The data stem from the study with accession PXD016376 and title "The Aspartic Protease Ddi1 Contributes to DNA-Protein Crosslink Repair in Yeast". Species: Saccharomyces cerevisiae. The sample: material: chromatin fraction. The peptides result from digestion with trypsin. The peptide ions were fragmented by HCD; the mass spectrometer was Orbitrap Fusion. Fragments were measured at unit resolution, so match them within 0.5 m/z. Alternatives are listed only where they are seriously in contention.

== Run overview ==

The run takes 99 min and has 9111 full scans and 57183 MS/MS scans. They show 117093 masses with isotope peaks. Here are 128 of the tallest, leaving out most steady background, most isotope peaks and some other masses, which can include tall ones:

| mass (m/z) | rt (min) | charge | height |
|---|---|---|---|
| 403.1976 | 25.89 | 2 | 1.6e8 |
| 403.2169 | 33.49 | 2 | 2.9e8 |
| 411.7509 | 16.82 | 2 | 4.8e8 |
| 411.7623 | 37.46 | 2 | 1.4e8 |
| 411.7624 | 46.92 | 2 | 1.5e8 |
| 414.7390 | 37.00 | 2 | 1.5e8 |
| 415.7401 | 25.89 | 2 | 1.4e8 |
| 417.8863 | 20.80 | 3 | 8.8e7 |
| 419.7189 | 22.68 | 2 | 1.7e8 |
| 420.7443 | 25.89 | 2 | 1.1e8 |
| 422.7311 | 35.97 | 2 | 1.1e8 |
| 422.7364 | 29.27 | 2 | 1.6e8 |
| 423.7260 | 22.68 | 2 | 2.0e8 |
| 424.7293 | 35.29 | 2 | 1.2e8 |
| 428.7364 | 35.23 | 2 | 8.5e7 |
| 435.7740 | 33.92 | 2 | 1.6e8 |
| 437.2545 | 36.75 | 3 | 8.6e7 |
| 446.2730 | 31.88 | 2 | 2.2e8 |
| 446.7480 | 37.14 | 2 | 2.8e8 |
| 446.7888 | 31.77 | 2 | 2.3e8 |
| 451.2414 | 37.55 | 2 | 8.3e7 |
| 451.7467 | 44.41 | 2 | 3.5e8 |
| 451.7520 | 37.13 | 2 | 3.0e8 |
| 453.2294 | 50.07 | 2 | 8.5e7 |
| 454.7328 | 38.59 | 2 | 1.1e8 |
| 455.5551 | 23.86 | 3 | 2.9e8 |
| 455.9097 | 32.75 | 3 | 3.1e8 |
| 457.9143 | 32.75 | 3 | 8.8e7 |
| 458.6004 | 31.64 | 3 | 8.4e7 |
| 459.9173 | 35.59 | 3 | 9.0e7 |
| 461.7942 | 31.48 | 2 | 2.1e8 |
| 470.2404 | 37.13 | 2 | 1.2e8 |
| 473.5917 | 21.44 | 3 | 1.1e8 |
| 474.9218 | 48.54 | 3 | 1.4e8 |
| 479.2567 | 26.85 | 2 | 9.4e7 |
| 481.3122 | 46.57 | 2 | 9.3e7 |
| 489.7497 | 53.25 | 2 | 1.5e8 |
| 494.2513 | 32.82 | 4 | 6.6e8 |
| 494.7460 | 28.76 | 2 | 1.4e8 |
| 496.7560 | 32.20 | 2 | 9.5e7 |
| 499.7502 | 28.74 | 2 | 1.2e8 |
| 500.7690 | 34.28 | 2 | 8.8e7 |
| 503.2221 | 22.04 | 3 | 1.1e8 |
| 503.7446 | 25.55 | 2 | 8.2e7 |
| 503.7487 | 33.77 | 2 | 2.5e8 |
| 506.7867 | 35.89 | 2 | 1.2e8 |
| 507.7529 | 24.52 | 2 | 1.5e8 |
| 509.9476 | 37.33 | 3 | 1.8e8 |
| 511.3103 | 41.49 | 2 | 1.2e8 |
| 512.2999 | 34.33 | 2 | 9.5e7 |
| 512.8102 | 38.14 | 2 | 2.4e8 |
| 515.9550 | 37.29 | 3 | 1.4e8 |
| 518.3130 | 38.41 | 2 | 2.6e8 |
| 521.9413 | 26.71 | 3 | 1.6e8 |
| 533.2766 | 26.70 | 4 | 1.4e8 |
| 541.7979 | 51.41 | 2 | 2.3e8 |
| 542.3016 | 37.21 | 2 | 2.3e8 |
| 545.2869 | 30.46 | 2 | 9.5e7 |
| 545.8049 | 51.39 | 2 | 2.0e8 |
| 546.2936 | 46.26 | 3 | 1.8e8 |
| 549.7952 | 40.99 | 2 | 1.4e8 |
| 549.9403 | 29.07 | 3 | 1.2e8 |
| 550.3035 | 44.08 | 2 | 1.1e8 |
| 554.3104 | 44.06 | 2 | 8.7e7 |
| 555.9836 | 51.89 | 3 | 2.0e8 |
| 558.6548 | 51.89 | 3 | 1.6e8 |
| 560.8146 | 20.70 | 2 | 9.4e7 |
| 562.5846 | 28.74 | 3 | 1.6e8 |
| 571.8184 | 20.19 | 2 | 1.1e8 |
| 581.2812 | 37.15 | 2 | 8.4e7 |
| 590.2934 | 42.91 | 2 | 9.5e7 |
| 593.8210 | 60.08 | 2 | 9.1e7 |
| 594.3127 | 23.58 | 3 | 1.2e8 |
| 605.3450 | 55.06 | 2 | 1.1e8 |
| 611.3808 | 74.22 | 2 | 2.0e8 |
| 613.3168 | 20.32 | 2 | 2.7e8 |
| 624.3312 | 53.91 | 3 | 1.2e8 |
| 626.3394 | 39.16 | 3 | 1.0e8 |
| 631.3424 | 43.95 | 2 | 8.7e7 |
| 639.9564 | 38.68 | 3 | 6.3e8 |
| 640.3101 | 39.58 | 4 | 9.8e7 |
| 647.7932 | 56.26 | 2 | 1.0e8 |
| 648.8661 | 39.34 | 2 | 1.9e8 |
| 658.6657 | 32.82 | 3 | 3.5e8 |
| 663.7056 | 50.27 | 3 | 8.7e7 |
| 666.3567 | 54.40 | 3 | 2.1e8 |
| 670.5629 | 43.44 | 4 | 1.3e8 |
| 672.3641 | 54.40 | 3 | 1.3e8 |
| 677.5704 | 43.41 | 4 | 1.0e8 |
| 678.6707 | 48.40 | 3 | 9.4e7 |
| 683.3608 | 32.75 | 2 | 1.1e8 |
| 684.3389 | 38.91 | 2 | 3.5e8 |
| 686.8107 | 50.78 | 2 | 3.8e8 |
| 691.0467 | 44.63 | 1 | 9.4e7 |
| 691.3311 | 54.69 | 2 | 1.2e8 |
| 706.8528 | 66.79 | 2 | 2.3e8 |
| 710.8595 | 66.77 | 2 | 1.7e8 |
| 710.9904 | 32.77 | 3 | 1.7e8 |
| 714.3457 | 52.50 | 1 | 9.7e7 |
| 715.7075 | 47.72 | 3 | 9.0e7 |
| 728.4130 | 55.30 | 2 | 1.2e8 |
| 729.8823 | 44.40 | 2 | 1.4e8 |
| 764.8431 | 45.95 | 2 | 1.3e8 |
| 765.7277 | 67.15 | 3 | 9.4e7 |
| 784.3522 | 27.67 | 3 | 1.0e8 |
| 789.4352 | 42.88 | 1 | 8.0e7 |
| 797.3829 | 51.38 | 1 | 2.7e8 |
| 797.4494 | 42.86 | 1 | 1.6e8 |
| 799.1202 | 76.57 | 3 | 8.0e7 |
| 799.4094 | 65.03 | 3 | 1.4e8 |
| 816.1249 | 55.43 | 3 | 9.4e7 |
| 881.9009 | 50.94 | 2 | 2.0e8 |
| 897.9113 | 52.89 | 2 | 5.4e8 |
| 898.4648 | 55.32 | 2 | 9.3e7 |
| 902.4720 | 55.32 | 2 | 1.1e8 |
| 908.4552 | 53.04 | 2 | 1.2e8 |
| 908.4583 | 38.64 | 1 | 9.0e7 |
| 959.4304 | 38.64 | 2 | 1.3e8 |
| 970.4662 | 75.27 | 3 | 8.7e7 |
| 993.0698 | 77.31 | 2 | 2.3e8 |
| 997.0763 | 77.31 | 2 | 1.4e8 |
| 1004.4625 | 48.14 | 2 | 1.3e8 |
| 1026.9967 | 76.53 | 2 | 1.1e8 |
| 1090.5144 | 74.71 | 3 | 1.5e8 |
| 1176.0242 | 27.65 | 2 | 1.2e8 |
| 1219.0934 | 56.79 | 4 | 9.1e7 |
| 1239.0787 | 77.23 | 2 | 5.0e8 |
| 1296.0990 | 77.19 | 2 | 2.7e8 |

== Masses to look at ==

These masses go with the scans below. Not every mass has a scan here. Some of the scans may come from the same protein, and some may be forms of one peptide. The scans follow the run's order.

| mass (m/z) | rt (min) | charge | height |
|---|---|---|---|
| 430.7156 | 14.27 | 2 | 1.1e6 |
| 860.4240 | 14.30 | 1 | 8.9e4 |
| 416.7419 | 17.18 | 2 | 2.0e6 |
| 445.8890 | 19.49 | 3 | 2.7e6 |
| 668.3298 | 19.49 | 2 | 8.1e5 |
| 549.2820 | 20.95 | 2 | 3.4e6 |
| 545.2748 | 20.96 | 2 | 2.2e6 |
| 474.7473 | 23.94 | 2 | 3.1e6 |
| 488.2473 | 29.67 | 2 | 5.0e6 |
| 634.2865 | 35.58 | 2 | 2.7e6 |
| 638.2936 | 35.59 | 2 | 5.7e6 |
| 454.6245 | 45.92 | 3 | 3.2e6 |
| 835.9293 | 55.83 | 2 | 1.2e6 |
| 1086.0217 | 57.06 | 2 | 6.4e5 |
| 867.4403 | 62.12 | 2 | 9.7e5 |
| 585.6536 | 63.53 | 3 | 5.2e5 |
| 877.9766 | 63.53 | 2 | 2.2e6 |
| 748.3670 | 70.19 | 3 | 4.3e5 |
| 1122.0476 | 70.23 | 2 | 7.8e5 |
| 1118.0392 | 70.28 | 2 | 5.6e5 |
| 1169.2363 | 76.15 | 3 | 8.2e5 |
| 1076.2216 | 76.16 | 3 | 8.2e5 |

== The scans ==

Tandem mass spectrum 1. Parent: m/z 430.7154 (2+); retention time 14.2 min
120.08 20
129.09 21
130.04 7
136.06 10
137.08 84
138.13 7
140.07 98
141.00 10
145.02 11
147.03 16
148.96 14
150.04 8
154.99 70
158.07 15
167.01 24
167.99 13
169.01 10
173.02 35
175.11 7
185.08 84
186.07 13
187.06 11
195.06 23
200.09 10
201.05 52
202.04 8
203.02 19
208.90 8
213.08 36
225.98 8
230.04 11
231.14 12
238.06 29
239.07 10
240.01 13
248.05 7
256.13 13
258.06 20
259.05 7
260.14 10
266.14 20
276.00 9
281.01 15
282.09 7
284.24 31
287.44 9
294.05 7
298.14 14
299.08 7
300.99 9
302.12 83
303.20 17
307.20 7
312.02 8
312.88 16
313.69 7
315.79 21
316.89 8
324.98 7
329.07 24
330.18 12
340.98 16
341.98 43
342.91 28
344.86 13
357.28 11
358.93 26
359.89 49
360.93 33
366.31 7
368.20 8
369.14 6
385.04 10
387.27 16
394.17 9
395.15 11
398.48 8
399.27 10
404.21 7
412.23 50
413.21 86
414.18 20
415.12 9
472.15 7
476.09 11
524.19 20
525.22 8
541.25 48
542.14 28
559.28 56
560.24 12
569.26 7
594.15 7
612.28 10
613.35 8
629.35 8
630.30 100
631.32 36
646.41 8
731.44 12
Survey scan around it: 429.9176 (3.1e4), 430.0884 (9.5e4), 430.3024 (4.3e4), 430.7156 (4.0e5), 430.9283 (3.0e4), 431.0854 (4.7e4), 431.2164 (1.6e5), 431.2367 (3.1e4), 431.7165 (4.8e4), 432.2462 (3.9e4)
Ion assignments: {"y1 +K[+8.0142]": 154.99, "y4 +EQF": 559.28, "y5 +A": 630.30, "y5++": 315.79, "y6 +T": 731.44, "y6++": 366.31, "b2 +ET": 231.14, "y1-H2O": 137.08, "y3-H2O": 412.23, "y5-H2O": 612.28, "b2-H2O": 213.08, "a2": 203.02, "y2-H2O or b3-H2O": 284.24, "b3 or y2": 302.12, "immonium F": 120.08, "y4 iso1": 560.24, "y5 iso1": 631.32}
Top hit: ETAEQFK[+8.0142], probability 98%
Protein: Fatty acid synthase subunit alpha (FAS2, P19097)

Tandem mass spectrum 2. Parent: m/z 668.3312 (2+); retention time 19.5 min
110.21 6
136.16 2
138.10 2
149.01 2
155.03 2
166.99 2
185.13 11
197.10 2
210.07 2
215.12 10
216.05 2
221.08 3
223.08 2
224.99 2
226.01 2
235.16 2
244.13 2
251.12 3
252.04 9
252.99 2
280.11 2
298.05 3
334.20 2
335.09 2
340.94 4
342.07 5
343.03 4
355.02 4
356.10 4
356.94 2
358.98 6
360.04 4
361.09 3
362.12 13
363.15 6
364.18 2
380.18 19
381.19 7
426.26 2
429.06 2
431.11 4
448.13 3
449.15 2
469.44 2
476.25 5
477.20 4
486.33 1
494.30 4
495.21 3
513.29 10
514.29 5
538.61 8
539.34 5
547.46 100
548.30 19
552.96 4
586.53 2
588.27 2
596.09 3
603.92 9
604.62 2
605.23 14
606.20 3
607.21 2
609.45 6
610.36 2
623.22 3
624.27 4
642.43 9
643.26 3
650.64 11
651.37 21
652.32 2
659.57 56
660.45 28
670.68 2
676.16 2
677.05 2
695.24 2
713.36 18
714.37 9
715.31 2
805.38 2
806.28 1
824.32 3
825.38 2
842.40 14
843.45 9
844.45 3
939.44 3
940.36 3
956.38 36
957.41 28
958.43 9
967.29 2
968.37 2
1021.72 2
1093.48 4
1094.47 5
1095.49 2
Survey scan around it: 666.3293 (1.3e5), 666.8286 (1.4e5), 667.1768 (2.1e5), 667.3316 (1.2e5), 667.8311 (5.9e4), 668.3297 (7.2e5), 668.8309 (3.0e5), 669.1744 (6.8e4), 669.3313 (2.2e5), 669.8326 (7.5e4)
Ion assignments: {"y1 +R[+10.0083]": 185.13, "y2 +L": 298.05, "y3 +Q": 426.26, "y4 +S": 513.29, "y5 +E": 642.43, "y6 +A": 713.36, "y7 +E": 842.40, "y8 +N": 956.38, "y9 +H": 1093.48, "y9++": 547.46, "y10++ +I": 603.92, "b3 +EIH": 380.18, "b4 +N": 494.30, "b5 +E": 623.22, "y2-H2O": 280.11, "y5-H2O": 624.27, "y7-H2O": 824.32, "y8-NH3": 939.44, "b3-H2O": 362.12, "b4-H2O": 476.25, "b5-H2O": 605.23, "a2": 215.12, "precursor-H2O++": 659.57, "b3 iso1": 381.19, "y5 iso1": 643.26, "y6 iso1": 714.37, "y7 iso1": 843.45, "y8 iso1": 957.41}
Top hit: EIHNEAESQLR[+10.0083], probability 99%
Protein: Fatty acid synthase subunit alpha (FAS2, P19097)

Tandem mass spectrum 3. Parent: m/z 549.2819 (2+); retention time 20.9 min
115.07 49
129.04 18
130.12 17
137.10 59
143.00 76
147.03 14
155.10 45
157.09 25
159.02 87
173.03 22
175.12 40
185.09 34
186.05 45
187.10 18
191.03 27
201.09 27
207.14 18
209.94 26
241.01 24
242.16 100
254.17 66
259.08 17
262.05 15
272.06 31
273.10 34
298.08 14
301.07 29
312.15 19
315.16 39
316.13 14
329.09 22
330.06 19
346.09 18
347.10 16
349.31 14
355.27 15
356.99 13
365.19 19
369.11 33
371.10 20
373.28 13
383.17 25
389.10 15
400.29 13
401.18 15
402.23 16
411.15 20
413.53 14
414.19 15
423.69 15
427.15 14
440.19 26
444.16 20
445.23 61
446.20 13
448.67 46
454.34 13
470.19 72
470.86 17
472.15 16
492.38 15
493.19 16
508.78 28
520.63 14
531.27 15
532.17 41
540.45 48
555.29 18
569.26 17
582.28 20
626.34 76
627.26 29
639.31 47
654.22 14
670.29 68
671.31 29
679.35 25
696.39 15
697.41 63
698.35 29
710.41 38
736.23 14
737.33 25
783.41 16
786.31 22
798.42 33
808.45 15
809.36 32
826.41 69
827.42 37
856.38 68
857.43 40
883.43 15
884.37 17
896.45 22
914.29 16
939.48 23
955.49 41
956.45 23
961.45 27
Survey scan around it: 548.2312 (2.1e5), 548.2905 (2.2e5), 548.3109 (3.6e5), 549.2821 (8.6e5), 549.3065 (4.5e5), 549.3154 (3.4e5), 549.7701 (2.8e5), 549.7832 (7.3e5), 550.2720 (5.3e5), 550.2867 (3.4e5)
Ion assignments: {"y1 +K[+8.0142]": 155.10, "y2 +V": 254.17, "y3 +D": 369.11, "y4 +T": 470.19, "y5 +V": 569.26, "y6 +G": 626.34, "y7 +A": 697.41, "y7++": 349.31, "y8 +E": 826.41, "y9 +E": 955.49, "b2 +AA": 143.00, "b3 +E": 272.06, "b4 +E": 401.18, "b5 +A": 472.15, "y1-H2O": 137.10, "y7-H2O": 679.35, "y8-H2O": 808.45, "b4-H2O": 383.17, "a2": 115.07, "precursor-H2O++": 540.45, "y6 iso1": 627.26, "y7 iso1": 698.35, "y8 iso1": 827.42, "y9 iso1": 956.45}
Top hit: AAEEAGVTDVK[+8.0142], probability 99%
Protein: Fatty acid synthase subunit alpha (FAS2, P19097)

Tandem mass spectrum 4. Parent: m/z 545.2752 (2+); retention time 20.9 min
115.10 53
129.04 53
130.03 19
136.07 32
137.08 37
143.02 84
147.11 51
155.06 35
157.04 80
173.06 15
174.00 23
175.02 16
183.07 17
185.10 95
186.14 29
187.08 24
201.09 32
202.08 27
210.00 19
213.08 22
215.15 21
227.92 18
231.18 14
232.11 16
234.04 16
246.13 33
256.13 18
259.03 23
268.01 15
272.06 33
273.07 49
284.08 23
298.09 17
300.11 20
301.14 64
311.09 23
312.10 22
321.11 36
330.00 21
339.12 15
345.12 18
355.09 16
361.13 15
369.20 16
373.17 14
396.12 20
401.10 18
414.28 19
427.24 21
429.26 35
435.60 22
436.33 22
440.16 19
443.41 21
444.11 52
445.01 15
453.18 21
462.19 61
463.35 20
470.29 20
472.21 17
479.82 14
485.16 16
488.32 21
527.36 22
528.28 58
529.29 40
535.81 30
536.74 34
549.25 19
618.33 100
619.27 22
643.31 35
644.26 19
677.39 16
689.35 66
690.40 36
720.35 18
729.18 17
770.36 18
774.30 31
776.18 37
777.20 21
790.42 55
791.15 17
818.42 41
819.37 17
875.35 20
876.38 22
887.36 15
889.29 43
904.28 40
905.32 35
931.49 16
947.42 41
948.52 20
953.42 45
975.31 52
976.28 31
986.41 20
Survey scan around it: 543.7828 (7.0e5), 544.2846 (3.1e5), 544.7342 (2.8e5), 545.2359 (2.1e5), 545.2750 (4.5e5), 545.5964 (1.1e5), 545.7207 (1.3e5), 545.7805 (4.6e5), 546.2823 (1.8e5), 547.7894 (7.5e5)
Compared with scan 3, the neutral mass is about 8.01 Da lighter. Recurring here: scan 3's b2, b3, b4 and b5. Shifted by that mass: scan 3's y1 to 147.11, y2 to 246.13, y3 to 361.13, y4 to 462.19, y6 to 618.33.
Ion assignments: {"y1 +K": 147.11, "y2 +V": 246.13, "y3 +D": 361.13, "y4 +T": 462.19, "y6 +GV": 618.33, "y7 +A": 689.35, "y8 +E": 818.42, "y9 +E": 947.42, "b2 +AA": 143.02, "b3 +E": 272.06, "b4 +E": 401.10, "b5 +A": 472.21, "y1-H2O": 129.04, "a2": 115.10, "a4": 373.17, "y4 iso1": 463.35, "y6 iso1": 619.27, "y7 iso1": 690.40, "y8 iso1": 819.37, "y9 iso1": 948.52}
Top hit: AAEEAGVTDVK, probability 99%
Protein: Fatty acid synthase subunit alpha (FAS2, P19097)

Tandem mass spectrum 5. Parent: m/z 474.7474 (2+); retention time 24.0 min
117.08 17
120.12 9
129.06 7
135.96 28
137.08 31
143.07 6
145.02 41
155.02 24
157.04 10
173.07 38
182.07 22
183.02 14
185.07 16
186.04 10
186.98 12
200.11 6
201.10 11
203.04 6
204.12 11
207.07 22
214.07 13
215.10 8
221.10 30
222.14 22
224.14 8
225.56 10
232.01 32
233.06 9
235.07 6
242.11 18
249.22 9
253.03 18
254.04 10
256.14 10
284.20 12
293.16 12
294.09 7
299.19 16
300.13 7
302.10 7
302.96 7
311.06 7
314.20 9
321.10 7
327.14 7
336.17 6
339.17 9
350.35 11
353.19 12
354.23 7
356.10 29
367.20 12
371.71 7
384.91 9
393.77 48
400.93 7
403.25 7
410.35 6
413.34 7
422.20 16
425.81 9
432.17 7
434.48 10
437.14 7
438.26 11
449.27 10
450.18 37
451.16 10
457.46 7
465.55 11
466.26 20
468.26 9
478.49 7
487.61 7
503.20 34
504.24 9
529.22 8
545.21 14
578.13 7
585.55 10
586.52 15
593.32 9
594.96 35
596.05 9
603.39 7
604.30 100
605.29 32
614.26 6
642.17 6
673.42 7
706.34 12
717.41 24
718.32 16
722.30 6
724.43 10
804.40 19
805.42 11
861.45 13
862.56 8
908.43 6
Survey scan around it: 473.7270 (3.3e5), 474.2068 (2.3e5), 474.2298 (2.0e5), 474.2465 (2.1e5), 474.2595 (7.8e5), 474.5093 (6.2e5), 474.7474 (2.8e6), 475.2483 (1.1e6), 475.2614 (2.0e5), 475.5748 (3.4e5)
Ion assignments: {"y1 +K[+8.0142]": 155.02, "y2 +S": 242.11, "y3 +N": 356.10, "y4 +F": 503.20, "y5 +T": 604.30, "y6 +L": 717.41, "y7 +S": 804.40, "y8 +G": 861.45, "b2 +SG": 145.02, "b3 +S": 232.01, "b6 +LTF": 593.32, "y1-H2O": 137.08, "y2-H2O": 224.14, "y3-NH3": 339.17, "b3-H2O": 214.07, "b4-H2O": 327.14, "a2": 117.08, "a3": 204.12, "immonium F": 120.12, "y4 iso1": 504.24, "y5 iso1": 605.29, "y7 iso1": 805.42, "y8 iso1": 862.56}
Top hit: SGSLTFNSK[+8.0142], probability 99%
Protein: Fatty acid synthase subunit alpha (FAS2, P19097)

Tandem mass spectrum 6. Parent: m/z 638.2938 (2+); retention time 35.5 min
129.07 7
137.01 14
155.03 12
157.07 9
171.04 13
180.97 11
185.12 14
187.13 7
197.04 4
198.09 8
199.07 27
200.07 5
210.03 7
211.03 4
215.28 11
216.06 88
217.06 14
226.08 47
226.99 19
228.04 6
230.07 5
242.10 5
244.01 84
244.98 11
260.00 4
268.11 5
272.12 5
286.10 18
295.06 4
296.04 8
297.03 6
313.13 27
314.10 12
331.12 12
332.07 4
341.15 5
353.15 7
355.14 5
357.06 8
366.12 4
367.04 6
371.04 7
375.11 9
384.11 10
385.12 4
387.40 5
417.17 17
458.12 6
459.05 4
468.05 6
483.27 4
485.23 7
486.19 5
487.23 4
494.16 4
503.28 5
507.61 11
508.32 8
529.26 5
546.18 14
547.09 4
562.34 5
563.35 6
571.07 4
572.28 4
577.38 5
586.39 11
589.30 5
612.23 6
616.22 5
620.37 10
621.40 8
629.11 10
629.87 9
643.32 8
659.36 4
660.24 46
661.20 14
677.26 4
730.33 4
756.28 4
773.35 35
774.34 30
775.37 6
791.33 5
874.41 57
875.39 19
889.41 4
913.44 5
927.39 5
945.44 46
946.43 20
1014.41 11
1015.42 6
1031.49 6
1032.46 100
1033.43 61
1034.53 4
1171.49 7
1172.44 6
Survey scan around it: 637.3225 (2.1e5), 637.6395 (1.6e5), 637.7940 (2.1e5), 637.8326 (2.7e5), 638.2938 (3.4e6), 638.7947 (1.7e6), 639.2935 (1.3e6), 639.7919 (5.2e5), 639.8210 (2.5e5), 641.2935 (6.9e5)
Ion assignments: {"y1 +K[+8.0142]": 155.03, "y2 +M": 286.10, "y3 +M": 417.17, "y4 +E": 546.18, "y5 +N": 660.24, "y6 +I": 773.35, "y7 +T": 874.41, "y8 +A": 945.44, "y9 +S": 1032.46, "b2 +NE": 244.01, "b3 +S": 331.12, "b5 +AT": 503.28, "b6 +I": 616.22, "b7 +N": 730.33, "y1-H2O": 137.01, "y2-H2O": 268.11, "y4-NH3": 529.26, "y5-NH3": 643.32, "y6-NH3": 756.28, "y8-H2O": 927.39, "y9-H2O": 1014.41, "b2-H2O": 226.08, "b3-H2O": 313.13, "b4-H2O": 384.11, "b5-H2O": 485.23, "a2": 216.06, "precursor-H2O++": 629.11, "y4 iso1": 547.09, "y5 iso1": 661.20, "y7 iso1": 875.39, "y8 iso1": 946.43, "y9 iso1": 1033.43}
Top hit: NESATINEMMK[+8.0142], probability 99%
Protein: Fatty acid synthase subunit alpha (FAS2, P19097)

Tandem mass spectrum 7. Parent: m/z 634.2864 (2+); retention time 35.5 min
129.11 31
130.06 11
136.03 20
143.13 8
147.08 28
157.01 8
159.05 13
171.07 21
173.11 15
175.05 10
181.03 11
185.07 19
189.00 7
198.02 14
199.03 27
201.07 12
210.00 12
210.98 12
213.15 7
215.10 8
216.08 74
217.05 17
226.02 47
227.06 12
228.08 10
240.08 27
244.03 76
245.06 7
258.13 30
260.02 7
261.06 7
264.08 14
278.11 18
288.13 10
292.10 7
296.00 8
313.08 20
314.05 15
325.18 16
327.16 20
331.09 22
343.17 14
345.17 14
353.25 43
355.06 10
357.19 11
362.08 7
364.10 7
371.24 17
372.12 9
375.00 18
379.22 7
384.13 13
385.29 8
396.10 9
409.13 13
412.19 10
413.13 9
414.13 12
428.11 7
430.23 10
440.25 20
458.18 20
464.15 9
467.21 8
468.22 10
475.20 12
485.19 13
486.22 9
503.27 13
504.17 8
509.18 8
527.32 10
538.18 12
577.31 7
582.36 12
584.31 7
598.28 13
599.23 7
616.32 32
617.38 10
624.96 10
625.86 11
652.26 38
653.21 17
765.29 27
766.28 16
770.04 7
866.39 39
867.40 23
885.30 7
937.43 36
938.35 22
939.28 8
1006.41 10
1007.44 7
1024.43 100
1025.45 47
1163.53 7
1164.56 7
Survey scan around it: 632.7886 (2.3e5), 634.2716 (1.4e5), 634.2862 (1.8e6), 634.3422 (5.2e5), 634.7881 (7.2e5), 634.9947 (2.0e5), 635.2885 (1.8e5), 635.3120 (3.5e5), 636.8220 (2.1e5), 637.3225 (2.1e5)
Against scan 6, the neutral mass is about 8.01 Da lighter. Shared peaks include scan 6's b2, b3, b5 and b6. Shifted by that mass: that scan's y1 to 147.08, y2 to 278.11, y3 to 409.13, y4 to 538.18, y5 to 652.26.
Ion assignments: {"y1 +K": 147.08, "y2 +M": 278.11, "y3 +M": 409.13, "y4 +E": 538.18, "y5 +N": 652.26, "y6 +I": 765.29, "y7 +T": 866.39, "y8 +A": 937.43, "y9 +S": 1024.43, "y10++ +E": 577.31, "b2 +NE": 244.03, "b3 +S": 331.09, "b5 +AT": 503.27, "b6 +I": 616.32, "y1-H2O": 129.11, "y2-H2O": 260.02, "y2-NH3": 261.06, "y9-H2O": 1006.41, "b2-H2O": 226.02, "b3-H2O": 313.08, "b4-H2O": 384.13, "b5-H2O": 485.19, "b6-H2O": 598.28, "a2": 216.08, "a5": 475.20, "b6 iso1": 617.38, "y5 iso1": 653.21, "y6 iso1": 766.28, "y7 iso1": 867.40, "y8 iso1": 938.35, "y9 iso1": 1025.45}
Top hit: NESATINEMMK, probability 99%
Protein: Fatty acid synthase subunit alpha (FAS2, P19097)

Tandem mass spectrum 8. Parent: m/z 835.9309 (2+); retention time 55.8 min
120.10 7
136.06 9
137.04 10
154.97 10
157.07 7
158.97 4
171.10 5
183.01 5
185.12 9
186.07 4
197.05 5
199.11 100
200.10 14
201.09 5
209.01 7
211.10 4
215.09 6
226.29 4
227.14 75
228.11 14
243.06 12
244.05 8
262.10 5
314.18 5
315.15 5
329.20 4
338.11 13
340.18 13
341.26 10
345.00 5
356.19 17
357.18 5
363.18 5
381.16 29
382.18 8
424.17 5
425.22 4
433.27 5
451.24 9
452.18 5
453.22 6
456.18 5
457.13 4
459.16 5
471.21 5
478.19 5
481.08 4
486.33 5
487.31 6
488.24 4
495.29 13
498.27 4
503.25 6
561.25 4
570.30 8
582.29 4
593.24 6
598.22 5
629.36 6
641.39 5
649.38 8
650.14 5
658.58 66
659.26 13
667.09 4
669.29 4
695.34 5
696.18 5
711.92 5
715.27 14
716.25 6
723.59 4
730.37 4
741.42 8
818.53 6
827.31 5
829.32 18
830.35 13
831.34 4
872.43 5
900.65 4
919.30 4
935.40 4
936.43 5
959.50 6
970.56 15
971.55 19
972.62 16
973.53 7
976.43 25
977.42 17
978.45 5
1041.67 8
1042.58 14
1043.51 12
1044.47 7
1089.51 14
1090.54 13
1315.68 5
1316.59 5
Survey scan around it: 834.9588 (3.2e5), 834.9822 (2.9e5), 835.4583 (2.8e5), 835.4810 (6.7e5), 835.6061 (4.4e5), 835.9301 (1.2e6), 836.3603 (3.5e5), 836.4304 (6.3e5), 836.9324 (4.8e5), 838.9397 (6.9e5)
Ion assignments: {"y1 +K[+8.0142]": 154.97, "y3 +PE": 381.16, "y4 +N": 495.29, "y6 +GY": 715.27, "y7 +N": 829.32, "y8 +F": 976.43, "y9 +L": 1089.51, "y11 +PE": 1315.68, "y11++": 658.58, "b2 +LI": 227.14, "b3 +E": 356.19, "b4 +P": 453.22, "b5 +E": 582.29, "b6 +L": 695.34, "y1-H2O": 137.04, "y3-H2O": 363.18, "y4-NH3": 478.19, "b3-H2O": 338.11, "a2": 199.11, "immonium F": 120.10, "immonium Y": 136.06, "b3 iso1": 357.18, "y3 iso1": 382.18, "y6 iso1": 716.25, "y8 iso1": 977.42}
Top hit: LIEPELFNGYNPEK[+8.0142], probability 99%
Protein: Fatty acid synthase subunit alpha (FAS2, P19097)

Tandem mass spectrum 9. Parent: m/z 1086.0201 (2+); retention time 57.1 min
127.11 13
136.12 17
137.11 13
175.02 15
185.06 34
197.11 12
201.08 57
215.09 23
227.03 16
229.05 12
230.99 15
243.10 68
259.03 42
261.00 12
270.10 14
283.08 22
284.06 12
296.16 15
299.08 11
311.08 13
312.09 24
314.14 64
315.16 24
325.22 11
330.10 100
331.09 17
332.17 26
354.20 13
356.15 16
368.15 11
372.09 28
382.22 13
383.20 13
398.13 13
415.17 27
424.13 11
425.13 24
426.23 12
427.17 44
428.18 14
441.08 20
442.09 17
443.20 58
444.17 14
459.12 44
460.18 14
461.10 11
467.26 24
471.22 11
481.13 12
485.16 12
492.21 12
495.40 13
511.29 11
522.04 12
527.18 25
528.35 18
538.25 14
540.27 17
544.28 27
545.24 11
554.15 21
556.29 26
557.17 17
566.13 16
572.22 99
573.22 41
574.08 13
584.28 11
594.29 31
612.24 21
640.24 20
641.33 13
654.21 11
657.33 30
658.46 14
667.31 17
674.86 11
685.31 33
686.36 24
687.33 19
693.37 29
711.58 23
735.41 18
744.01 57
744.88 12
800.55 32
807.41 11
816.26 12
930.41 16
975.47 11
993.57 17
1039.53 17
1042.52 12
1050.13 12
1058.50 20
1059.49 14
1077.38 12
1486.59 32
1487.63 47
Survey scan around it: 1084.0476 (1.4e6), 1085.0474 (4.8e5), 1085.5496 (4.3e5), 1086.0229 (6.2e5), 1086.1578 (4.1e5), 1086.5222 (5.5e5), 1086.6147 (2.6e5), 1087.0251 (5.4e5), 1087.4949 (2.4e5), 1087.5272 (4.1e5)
Ion assignments: {"y1 +R[+10.0083]": 185.06, "y3 +LE": 427.17, "y4 +L": 540.27, "y5 +F": 687.33, "y7 +NE": 930.41, "y8 +Q": 1058.50, "y12": 1486.59, "y12++": 744.01, "y13++ +I": 800.55, "b2 +LE": 243.10, "b4 +AE": 443.20, "b5 +E": 572.22, "b6 +I": 685.31, "b4-H2O": 425.13, "b5-H2O": 554.15, "b6-H2O": 667.31, "a2": 215.09, "a4": 415.17, "a5": 544.28, "a6": 657.33, "b3-H2O or y2-H2O": 296.16, "y2 or b3": 314.14, "y3 iso1": 428.18, "b4 iso1": 444.17, "b5 iso1": 573.22, "y8 iso1": 1059.49}
Top hit: LEAEEIPSEDQNEFLLER[+10.0083], probability 99%
Protein: Fatty acid synthase subunit alpha (FAS2, P19097)

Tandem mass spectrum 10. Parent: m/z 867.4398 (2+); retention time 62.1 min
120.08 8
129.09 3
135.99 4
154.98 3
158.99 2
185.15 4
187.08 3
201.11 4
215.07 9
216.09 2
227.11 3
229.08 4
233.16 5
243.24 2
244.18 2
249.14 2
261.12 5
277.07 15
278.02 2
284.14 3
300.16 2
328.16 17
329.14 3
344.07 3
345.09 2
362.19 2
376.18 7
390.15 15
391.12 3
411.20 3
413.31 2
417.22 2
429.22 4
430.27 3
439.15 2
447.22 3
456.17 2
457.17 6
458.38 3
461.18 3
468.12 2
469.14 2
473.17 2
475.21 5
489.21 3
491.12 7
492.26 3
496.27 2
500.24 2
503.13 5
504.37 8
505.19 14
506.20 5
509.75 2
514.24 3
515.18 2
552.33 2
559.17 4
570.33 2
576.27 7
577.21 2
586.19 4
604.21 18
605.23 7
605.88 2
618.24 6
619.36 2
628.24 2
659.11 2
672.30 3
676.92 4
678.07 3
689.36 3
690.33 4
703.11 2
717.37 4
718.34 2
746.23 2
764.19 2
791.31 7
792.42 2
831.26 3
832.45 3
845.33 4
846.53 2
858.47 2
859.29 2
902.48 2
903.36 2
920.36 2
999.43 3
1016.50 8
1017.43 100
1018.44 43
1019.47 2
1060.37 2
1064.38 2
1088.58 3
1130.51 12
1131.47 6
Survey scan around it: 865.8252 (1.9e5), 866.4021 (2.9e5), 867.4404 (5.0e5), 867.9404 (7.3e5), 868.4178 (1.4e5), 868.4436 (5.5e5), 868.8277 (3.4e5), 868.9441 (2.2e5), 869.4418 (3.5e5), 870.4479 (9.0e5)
Ion assignments: {"y4": 504.37, "y6 +GE": 690.33, "y7 +T": 791.31, "y8 +E": 920.36, "y9 +P": 1017.43, "y10 +I": 1130.51, "b2 +VD": 215.07, "b3 +I": 328.16, "b4 +F": 475.21, "b5 +E": 604.21, "b6 +I": 717.37, "y6-H2O": 672.30, "y8-H2O": 902.48, "y8-NH3": 903.36, "y9-H2O": 999.43, "b4-H2O": 457.17, "b5-H2O": 586.19, "a2": 187.08, "a3": 300.16, "a4": 447.22, "a5": 576.27, "a6": 689.36, "immonium F": 120.08, "immonium Y": 135.99, "b5 iso1": 605.23, "b6 iso1": 718.34, "y7 iso1": 792.42, "y9 iso1": 1018.44, "y10 iso1": 1131.47}
Top hit: VDIFEIPETGEYSVK[+8.0142], probability 99%
Protein: Fatty acid synthase subunit alpha (FAS2, P19097)

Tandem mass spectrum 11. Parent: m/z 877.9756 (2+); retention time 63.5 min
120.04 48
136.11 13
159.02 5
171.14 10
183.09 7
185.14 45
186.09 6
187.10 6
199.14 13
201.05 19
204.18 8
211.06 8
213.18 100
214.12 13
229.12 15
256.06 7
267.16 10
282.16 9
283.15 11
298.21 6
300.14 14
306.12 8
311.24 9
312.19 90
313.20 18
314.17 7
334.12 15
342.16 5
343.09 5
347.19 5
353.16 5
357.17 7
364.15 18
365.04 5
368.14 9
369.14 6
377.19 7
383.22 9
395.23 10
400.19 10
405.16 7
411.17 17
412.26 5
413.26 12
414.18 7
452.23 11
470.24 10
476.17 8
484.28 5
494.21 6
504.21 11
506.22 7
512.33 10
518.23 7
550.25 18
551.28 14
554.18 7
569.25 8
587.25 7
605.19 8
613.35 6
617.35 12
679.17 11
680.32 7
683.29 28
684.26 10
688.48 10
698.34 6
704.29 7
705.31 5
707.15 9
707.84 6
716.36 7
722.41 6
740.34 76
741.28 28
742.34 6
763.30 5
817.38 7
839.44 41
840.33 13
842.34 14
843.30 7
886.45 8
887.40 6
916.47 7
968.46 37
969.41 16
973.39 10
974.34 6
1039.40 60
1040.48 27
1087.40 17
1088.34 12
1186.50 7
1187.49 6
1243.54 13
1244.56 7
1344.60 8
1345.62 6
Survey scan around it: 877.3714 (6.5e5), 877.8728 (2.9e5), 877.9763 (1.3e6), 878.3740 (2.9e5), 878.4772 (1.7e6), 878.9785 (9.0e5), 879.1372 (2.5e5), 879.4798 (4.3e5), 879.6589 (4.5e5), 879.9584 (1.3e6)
Ion assignments: {"y2 +AR[+10.0083]": 256.06, "y3 +S": 343.09, "y4 +G": 400.19, "y6 +PW": 683.29, "y7 +G": 740.34, "y8 +V": 839.44, "y9 +E": 968.46, "y10 +A": 1039.40, "y11 +F": 1186.50, "y12 +G": 1243.54, "y13 +T": 1344.60, "b2 +VI": 213.18, "b3 +V": 312.19, "b4 +V": 411.17, "b5 +T": 512.33, "b7 +GF": 716.36, "b9 +AE": 916.47, "b5-H2O": 494.21, "b7-H2O": 698.34, "a5": 484.28, "a7": 688.48, "y1 or a2": 185.14, "a4 or y4-NH3": 383.22, "immonium F": 120.04, "immonium W": 159.02, "b4 iso1": 412.26, "y6 iso1": 684.26, "y7 iso1": 741.28, "y8 iso1": 840.33, "y9 iso1": 969.41, "y10 iso1": 1040.48, "y11 iso1": 1187.49, "y12 iso1": 1244.56, "y13 iso1": 1345.62}
Top hit: VIVVTGFAEVGPWGSAR[+10.0083], probability 99%
Protein: Fatty acid synthase subunit alpha (FAS2, P19097)

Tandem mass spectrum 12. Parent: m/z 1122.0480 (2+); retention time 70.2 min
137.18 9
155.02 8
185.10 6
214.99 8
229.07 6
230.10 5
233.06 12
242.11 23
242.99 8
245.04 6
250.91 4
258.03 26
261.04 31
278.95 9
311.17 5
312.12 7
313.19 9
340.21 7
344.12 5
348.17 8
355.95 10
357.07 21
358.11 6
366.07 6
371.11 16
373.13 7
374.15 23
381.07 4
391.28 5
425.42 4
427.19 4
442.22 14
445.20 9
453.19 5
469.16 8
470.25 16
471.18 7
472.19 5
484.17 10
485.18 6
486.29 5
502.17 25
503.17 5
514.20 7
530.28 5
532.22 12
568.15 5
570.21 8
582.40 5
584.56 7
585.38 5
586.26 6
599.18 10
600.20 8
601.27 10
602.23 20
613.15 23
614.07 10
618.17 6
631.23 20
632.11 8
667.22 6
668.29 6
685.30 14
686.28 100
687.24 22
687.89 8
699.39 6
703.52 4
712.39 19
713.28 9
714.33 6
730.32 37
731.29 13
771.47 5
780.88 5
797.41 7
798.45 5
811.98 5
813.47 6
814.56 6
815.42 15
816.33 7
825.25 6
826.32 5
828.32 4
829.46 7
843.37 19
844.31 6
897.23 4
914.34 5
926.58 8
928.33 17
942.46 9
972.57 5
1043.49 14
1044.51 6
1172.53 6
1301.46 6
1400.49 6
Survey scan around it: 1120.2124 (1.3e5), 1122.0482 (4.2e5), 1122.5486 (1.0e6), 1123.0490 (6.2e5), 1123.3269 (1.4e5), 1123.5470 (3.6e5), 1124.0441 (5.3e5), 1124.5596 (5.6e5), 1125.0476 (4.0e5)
Ion assignments: {"y1 +K[+8.0142]": 155.02, "y2 +S": 242.11, "y3 +A": 313.19, "y4 +E": 442.22, "y6 +PF": 686.28, "y8 +LE": 928.33, "y9 +D": 1043.49, "y11 +EE": 1301.46, "b2 +EM": 261.04, "b3 +I": 374.15, "b4 +Q": 502.17, "b5 +E": 631.23, "b6 +V": 730.32, "b7 +I": 843.37, "b8 +V": 942.46, "y6-H2O": 668.29, "y7-H2O": 797.41, "b4-H2O": 484.17, "b5-H2O": 613.15, "b6-H2O": 712.39, "a2": 233.06, "y7 or a7": 815.42, "b4 iso1": 503.17, "b5-H2O iso1": 614.07, "b5 iso1": 632.11, "y6 iso1": 687.24, "b6 iso1": 731.29, "b7 iso1": 844.31, "y9 iso1": 1044.51}
Top hit: EMIQEVIVEEDLEPFEASK[+8.0142], probability 99%
Protein: Fatty acid synthase subunit alpha (FAS2, P19097)

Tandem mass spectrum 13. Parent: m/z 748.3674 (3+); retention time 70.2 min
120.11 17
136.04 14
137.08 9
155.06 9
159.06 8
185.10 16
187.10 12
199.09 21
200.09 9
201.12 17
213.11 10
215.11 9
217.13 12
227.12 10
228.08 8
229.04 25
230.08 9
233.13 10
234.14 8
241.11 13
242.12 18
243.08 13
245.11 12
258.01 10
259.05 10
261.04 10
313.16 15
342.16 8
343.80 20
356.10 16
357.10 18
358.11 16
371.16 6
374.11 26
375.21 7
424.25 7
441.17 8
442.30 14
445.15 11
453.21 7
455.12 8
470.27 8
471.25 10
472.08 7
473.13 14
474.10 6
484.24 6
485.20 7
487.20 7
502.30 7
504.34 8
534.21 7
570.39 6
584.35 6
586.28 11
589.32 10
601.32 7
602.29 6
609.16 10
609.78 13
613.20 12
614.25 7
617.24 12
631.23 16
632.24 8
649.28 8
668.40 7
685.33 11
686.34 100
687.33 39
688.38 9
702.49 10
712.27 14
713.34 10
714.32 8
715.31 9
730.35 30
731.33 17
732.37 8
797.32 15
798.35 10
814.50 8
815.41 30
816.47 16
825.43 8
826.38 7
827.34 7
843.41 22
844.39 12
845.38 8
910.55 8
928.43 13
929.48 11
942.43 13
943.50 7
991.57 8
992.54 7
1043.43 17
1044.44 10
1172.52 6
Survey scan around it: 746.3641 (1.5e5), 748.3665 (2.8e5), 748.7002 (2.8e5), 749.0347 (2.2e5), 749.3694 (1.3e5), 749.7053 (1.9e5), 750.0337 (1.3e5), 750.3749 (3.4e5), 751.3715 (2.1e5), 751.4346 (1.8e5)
The same neutral mass as scan 12, in a different charge state and at about the same time. Shared peaks include scan 12's b8, y1, y2, y3, y4, y6, y8 and y9.
Ion assignments: {"y1 +K[+8.0142]": 155.06, "y2 +S": 242.12, "y3 +A": 313.16, "y4 +E": 442.30, "y5 +F": 589.32, "y6 +P": 686.34, "y6++": 343.80, "y7 +E": 815.41, "y8 +L": 928.43, "y9 +D": 1043.43, "y10 +E": 1172.52, "b2 +EM": 261.04, "b3 +I": 374.11, "b4 +Q": 502.30, "b5 +E": 631.23, "b6 +V": 730.35, "b7 +I": 843.41, "b8 +V": 942.43, "b12++": 715.31, "y4-H2O": 424.25, "y6-H2O": 668.40, "y7-H2O": 797.32, "b3-H2O": 356.10, "b4-H2O": 484.24, "b4-NH3": 485.20, "b5-H2O": 613.20, "b6-H2O": 712.27, "b7-H2O": 825.43, "b11-H2O++": 649.28, "a2": 233.13, "immonium F": 120.11, "b3 iso1": 375.21, "b5 iso1": 632.24, "y6 iso1": 687.33, "b6 iso1": 731.33, "y7 iso1": 816.47, "b7 iso1": 844.39, "b8 iso1": 943.50, "y9 iso1": 1044.44}
Top hit: EMIQEVIVEEDLEPFEASK[+8.0142], probability 99%
Protein: Fatty acid synthase subunit alpha (FAS2, P19097)

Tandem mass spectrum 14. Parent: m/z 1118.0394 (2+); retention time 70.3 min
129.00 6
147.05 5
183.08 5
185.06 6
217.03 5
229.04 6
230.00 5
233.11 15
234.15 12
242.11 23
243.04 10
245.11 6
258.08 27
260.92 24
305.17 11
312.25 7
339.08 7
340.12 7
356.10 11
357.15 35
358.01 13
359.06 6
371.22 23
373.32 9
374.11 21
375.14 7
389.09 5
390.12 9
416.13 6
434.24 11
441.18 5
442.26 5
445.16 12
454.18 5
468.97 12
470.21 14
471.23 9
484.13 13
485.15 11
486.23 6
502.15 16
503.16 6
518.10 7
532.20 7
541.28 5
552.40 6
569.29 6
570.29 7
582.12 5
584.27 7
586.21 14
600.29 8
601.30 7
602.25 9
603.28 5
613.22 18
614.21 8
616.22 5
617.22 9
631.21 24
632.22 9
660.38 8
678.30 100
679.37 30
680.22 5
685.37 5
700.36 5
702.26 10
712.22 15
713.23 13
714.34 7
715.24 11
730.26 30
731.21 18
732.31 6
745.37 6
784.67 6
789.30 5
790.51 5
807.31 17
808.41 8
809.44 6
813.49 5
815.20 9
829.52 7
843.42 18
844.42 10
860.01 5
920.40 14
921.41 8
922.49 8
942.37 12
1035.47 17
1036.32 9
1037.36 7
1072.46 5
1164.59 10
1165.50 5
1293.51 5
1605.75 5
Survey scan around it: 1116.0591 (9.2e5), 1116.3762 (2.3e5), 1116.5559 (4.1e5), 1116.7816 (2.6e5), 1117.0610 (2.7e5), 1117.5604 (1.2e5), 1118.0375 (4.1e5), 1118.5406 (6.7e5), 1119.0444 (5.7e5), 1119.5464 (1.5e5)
Compared with scan 13, this peptide measures about 8.02 Da lighter. The peaks in common include scan 13's b2, b3, b4, b5, b6, b7 and b8. Shifted by that mass: scan 13's y1 to 147.05, y3 to 305.17, y4 to 434.24, y6 to 678.30, y7 to 807.31.
Ion assignments: {"y1 +K": 147.05, "y3 +AS": 305.17, "y4 +E": 434.24, "y6 +PF": 678.30, "y7 +E": 807.31, "y8 +L": 920.40, "y9 +D": 1035.47, "y9++": 518.10, "y10 +E": 1164.59, "y11 +E": 1293.51, "b2 +EM": 260.92, "b3 +I": 374.11, "b4 +Q": 502.15, "b5 +E": 631.21, "b6 +V": 730.26, "b7 +I": 843.42, "b8 +V": 942.37, "y1-H2O": 129.00, "y2-NH3": 217.03, "y4-H2O": 416.13, "y7-H2O": 789.30, "y16-H2O++": 922.49, "b3-H2O": 356.10, "b4-H2O": 484.13, "b5-H2O": 613.22, "b6-H2O": 712.22, "a2": 233.11, "a6": 702.26, "b3 iso1": 375.14, "b4 iso1": 503.16, "b5 iso1": 632.22, "y6 iso1": 679.37, "b6 iso1": 731.21, "y7 iso1": 808.41, "b7 iso1": 844.42, "y8 iso1": 921.41, "y9 iso1": 1036.32, "y10 iso1": 1165.50}
Top hit: EMIQEVIVEEDLEPFEASK, probability 99%
Protein: Fatty acid synthase subunit alpha (FAS2, P19097)

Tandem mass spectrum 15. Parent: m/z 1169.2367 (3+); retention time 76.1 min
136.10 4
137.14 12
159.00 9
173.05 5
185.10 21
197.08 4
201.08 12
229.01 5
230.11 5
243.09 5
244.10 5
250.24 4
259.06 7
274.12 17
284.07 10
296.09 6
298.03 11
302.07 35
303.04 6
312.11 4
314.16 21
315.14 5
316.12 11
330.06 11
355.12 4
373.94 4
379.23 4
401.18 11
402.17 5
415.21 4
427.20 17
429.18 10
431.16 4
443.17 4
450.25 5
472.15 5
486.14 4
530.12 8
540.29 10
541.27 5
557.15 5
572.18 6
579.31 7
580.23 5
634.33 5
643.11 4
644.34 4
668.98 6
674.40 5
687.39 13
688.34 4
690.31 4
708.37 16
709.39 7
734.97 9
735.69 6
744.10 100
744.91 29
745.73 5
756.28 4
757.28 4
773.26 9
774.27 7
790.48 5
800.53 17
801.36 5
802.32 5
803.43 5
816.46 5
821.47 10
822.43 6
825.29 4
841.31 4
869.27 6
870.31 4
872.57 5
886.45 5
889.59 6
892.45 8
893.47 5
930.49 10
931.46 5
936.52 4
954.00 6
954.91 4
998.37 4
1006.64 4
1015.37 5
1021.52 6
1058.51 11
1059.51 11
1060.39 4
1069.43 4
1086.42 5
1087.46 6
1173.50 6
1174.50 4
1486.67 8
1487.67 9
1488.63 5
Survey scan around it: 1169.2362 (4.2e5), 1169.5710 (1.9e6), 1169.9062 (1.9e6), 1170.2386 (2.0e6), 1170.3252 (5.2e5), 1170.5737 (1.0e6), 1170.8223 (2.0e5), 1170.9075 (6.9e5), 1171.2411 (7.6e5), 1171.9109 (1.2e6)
Against scan 9, this peptide measures about 1334.66 Da heavier. Shared peaks include scan 9's y3, y4, y5, y7, y8, y12, y12++ and y13++.
Ion assignments: {"y1 +R[+10.0083]": 185.10, "y2 +E": 314.16, "y3 +L": 427.20, "y4 +L": 540.29, "y5 +F": 687.39, "y6 +E": 816.46, "y7 +N": 930.49, "y8 +Q": 1058.51, "y9 +D": 1173.50, "y12 +PSE": 1486.67, "y12++": 744.10, "y13++ +I": 800.53, "b2 +DW": 302.07, "b3 +V": 401.18, "b3++": 201.08, "b4 +E": 530.12, "b6 +NE": 773.26, "b7 +L": 886.45, "b8 +E": 1015.37, "b9 +A": 1086.42, "b15++": 889.59, "b16++ +E": 954.00, "b18++ +IP": 1059.51, "y2-H2O": 296.09, "b2-H2O": 284.07, "b6-NH3": 756.28, "b8-NH3": 998.37, "b9-NH3": 1069.43, "a2": 274.12, "immonium W": 159.00, "y5 iso1": 688.34, "y7 iso1": 931.46, "y9 iso1": 1174.50, "y12 iso1": 1487.67}
Top hit: DWVENELEALK[+8.0142]LEAEEIPSEDQNEFLLER[+10.0083], probability 99%
Protein: Fatty acid synthase subunit alpha (FAS2, P19097)

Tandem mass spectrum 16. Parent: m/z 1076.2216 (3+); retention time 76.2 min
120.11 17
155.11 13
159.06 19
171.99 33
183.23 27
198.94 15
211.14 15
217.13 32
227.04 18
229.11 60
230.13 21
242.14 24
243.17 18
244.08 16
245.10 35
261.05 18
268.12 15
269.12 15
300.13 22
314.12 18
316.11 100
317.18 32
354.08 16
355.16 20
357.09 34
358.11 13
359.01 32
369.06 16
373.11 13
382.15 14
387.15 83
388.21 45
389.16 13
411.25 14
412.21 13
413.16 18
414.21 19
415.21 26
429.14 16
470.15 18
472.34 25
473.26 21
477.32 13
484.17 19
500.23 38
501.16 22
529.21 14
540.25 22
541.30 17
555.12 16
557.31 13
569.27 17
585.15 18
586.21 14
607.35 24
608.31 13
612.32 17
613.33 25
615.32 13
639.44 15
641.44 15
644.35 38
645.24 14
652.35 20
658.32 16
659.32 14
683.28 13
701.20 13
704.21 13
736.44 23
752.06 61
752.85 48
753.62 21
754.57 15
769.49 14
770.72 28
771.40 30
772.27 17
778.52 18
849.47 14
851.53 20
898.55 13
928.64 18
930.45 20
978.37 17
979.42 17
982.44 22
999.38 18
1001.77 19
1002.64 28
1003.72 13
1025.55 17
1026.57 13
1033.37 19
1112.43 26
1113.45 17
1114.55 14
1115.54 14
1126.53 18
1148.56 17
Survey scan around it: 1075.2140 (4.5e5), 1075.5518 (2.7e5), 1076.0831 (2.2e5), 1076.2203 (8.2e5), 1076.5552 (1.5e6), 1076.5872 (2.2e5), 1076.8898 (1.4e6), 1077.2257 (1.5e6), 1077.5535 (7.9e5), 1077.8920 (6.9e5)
Ion assignments: {"y1 +K[+8.0142]": 155.11, "y2 +S": 242.14, "y3 +D": 357.09, "y4 +I": 470.15, "y5 +H": 607.35, "y6 +E": 736.44, "y7 +L": 849.47, "y8 +E": 978.37, "y10 +GI": 1148.56, "y13++ +PEQ": 752.06, "y18++": 1001.77, "b2 +NG": 171.99, "b3 +G": 229.11, "b6 +LGW": 585.15, "b10": 999.38, "b10++": 500.23, "b11 +I": 1112.43, "b5-NH3": 382.15, "b7-NH3": 683.28, "b10-NH3": 982.44, "immonium F": 120.11, "immonium W": 159.06, "b11 iso1": 1113.45}
Top hit: NGGLGWDLDAIIPFAAIPEQGIELEHIDSK[+8.0142], probability 99%
Protein: Fatty acid synthase subunit alpha (FAS2, P19097)

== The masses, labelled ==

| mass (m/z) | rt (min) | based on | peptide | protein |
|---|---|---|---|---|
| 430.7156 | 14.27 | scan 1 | ETAEQFK[+8.0142] | FAS2 |
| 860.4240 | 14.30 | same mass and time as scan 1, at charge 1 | ETAEQFK[+8.0142] | FAS2 |
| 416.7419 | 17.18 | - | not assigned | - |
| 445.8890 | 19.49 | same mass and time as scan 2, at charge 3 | EIHNEAESQLR[+10.0083] | FAS2 |
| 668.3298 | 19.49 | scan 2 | EIHNEAESQLR[+10.0083] | FAS2 |
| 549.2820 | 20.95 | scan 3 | AAEEAGVTDVK[+8.0142] | FAS2 |
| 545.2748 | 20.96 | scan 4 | AAEEAGVTDVK | FAS2 |
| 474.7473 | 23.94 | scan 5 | SGSLTFNSK[+8.0142] | FAS2 |
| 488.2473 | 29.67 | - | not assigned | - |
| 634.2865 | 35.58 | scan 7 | NESATINEMMK | FAS2 |
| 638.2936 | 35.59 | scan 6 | NESATINEMMK[+8.0142] | FAS2 |
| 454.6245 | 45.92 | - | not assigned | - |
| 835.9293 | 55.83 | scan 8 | LIEPELFNGYNPEK[+8.0142] | FAS2 |
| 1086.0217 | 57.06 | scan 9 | LEAEEIPSEDQNEFLLER[+10.0083] | FAS2 |
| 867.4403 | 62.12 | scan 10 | VDIFEIPETGEYSVK[+8.0142] | FAS2 |
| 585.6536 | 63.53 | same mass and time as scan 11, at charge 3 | VIVVTGFAEVGPWGSAR[+10.0083] | FAS2 |
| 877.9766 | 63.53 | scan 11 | VIVVTGFAEVGPWGSAR[+10.0083] | FAS2 |
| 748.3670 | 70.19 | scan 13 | EMIQEVIVEEDLEPFEASK[+8.0142] | FAS2 |
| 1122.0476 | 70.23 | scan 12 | EMIQEVIVEEDLEPFEASK[+8.0142] | FAS2 |
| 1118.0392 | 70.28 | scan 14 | EMIQEVIVEEDLEPFEASK | FAS2 |
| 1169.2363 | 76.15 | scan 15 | DWVENELEALK[+8.0142]LEAEEIPSEDQNEFLLER[+10.0083] | FAS2 |
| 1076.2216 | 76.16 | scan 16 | NGGLGWDLDAIIPFAAIPEQGIELEHIDSK[+8.0142] | FAS2 |

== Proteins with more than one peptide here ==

- Scans 1, 2, 3, 4, 5, 6, 7, 8, 9, 10, 11, 12, 13, 14, 15 and 16: 12 peptides of Fatty acid synthase subunit alpha (FAS2, P19097). These scans cover residues 758-787, 1018-1034, 1105-1118, 1120-1145, 1152-1166, 1461-1489, 1492-1502, 1552-1562, 1728-1736 and 1858-1868 of its 1887 residues.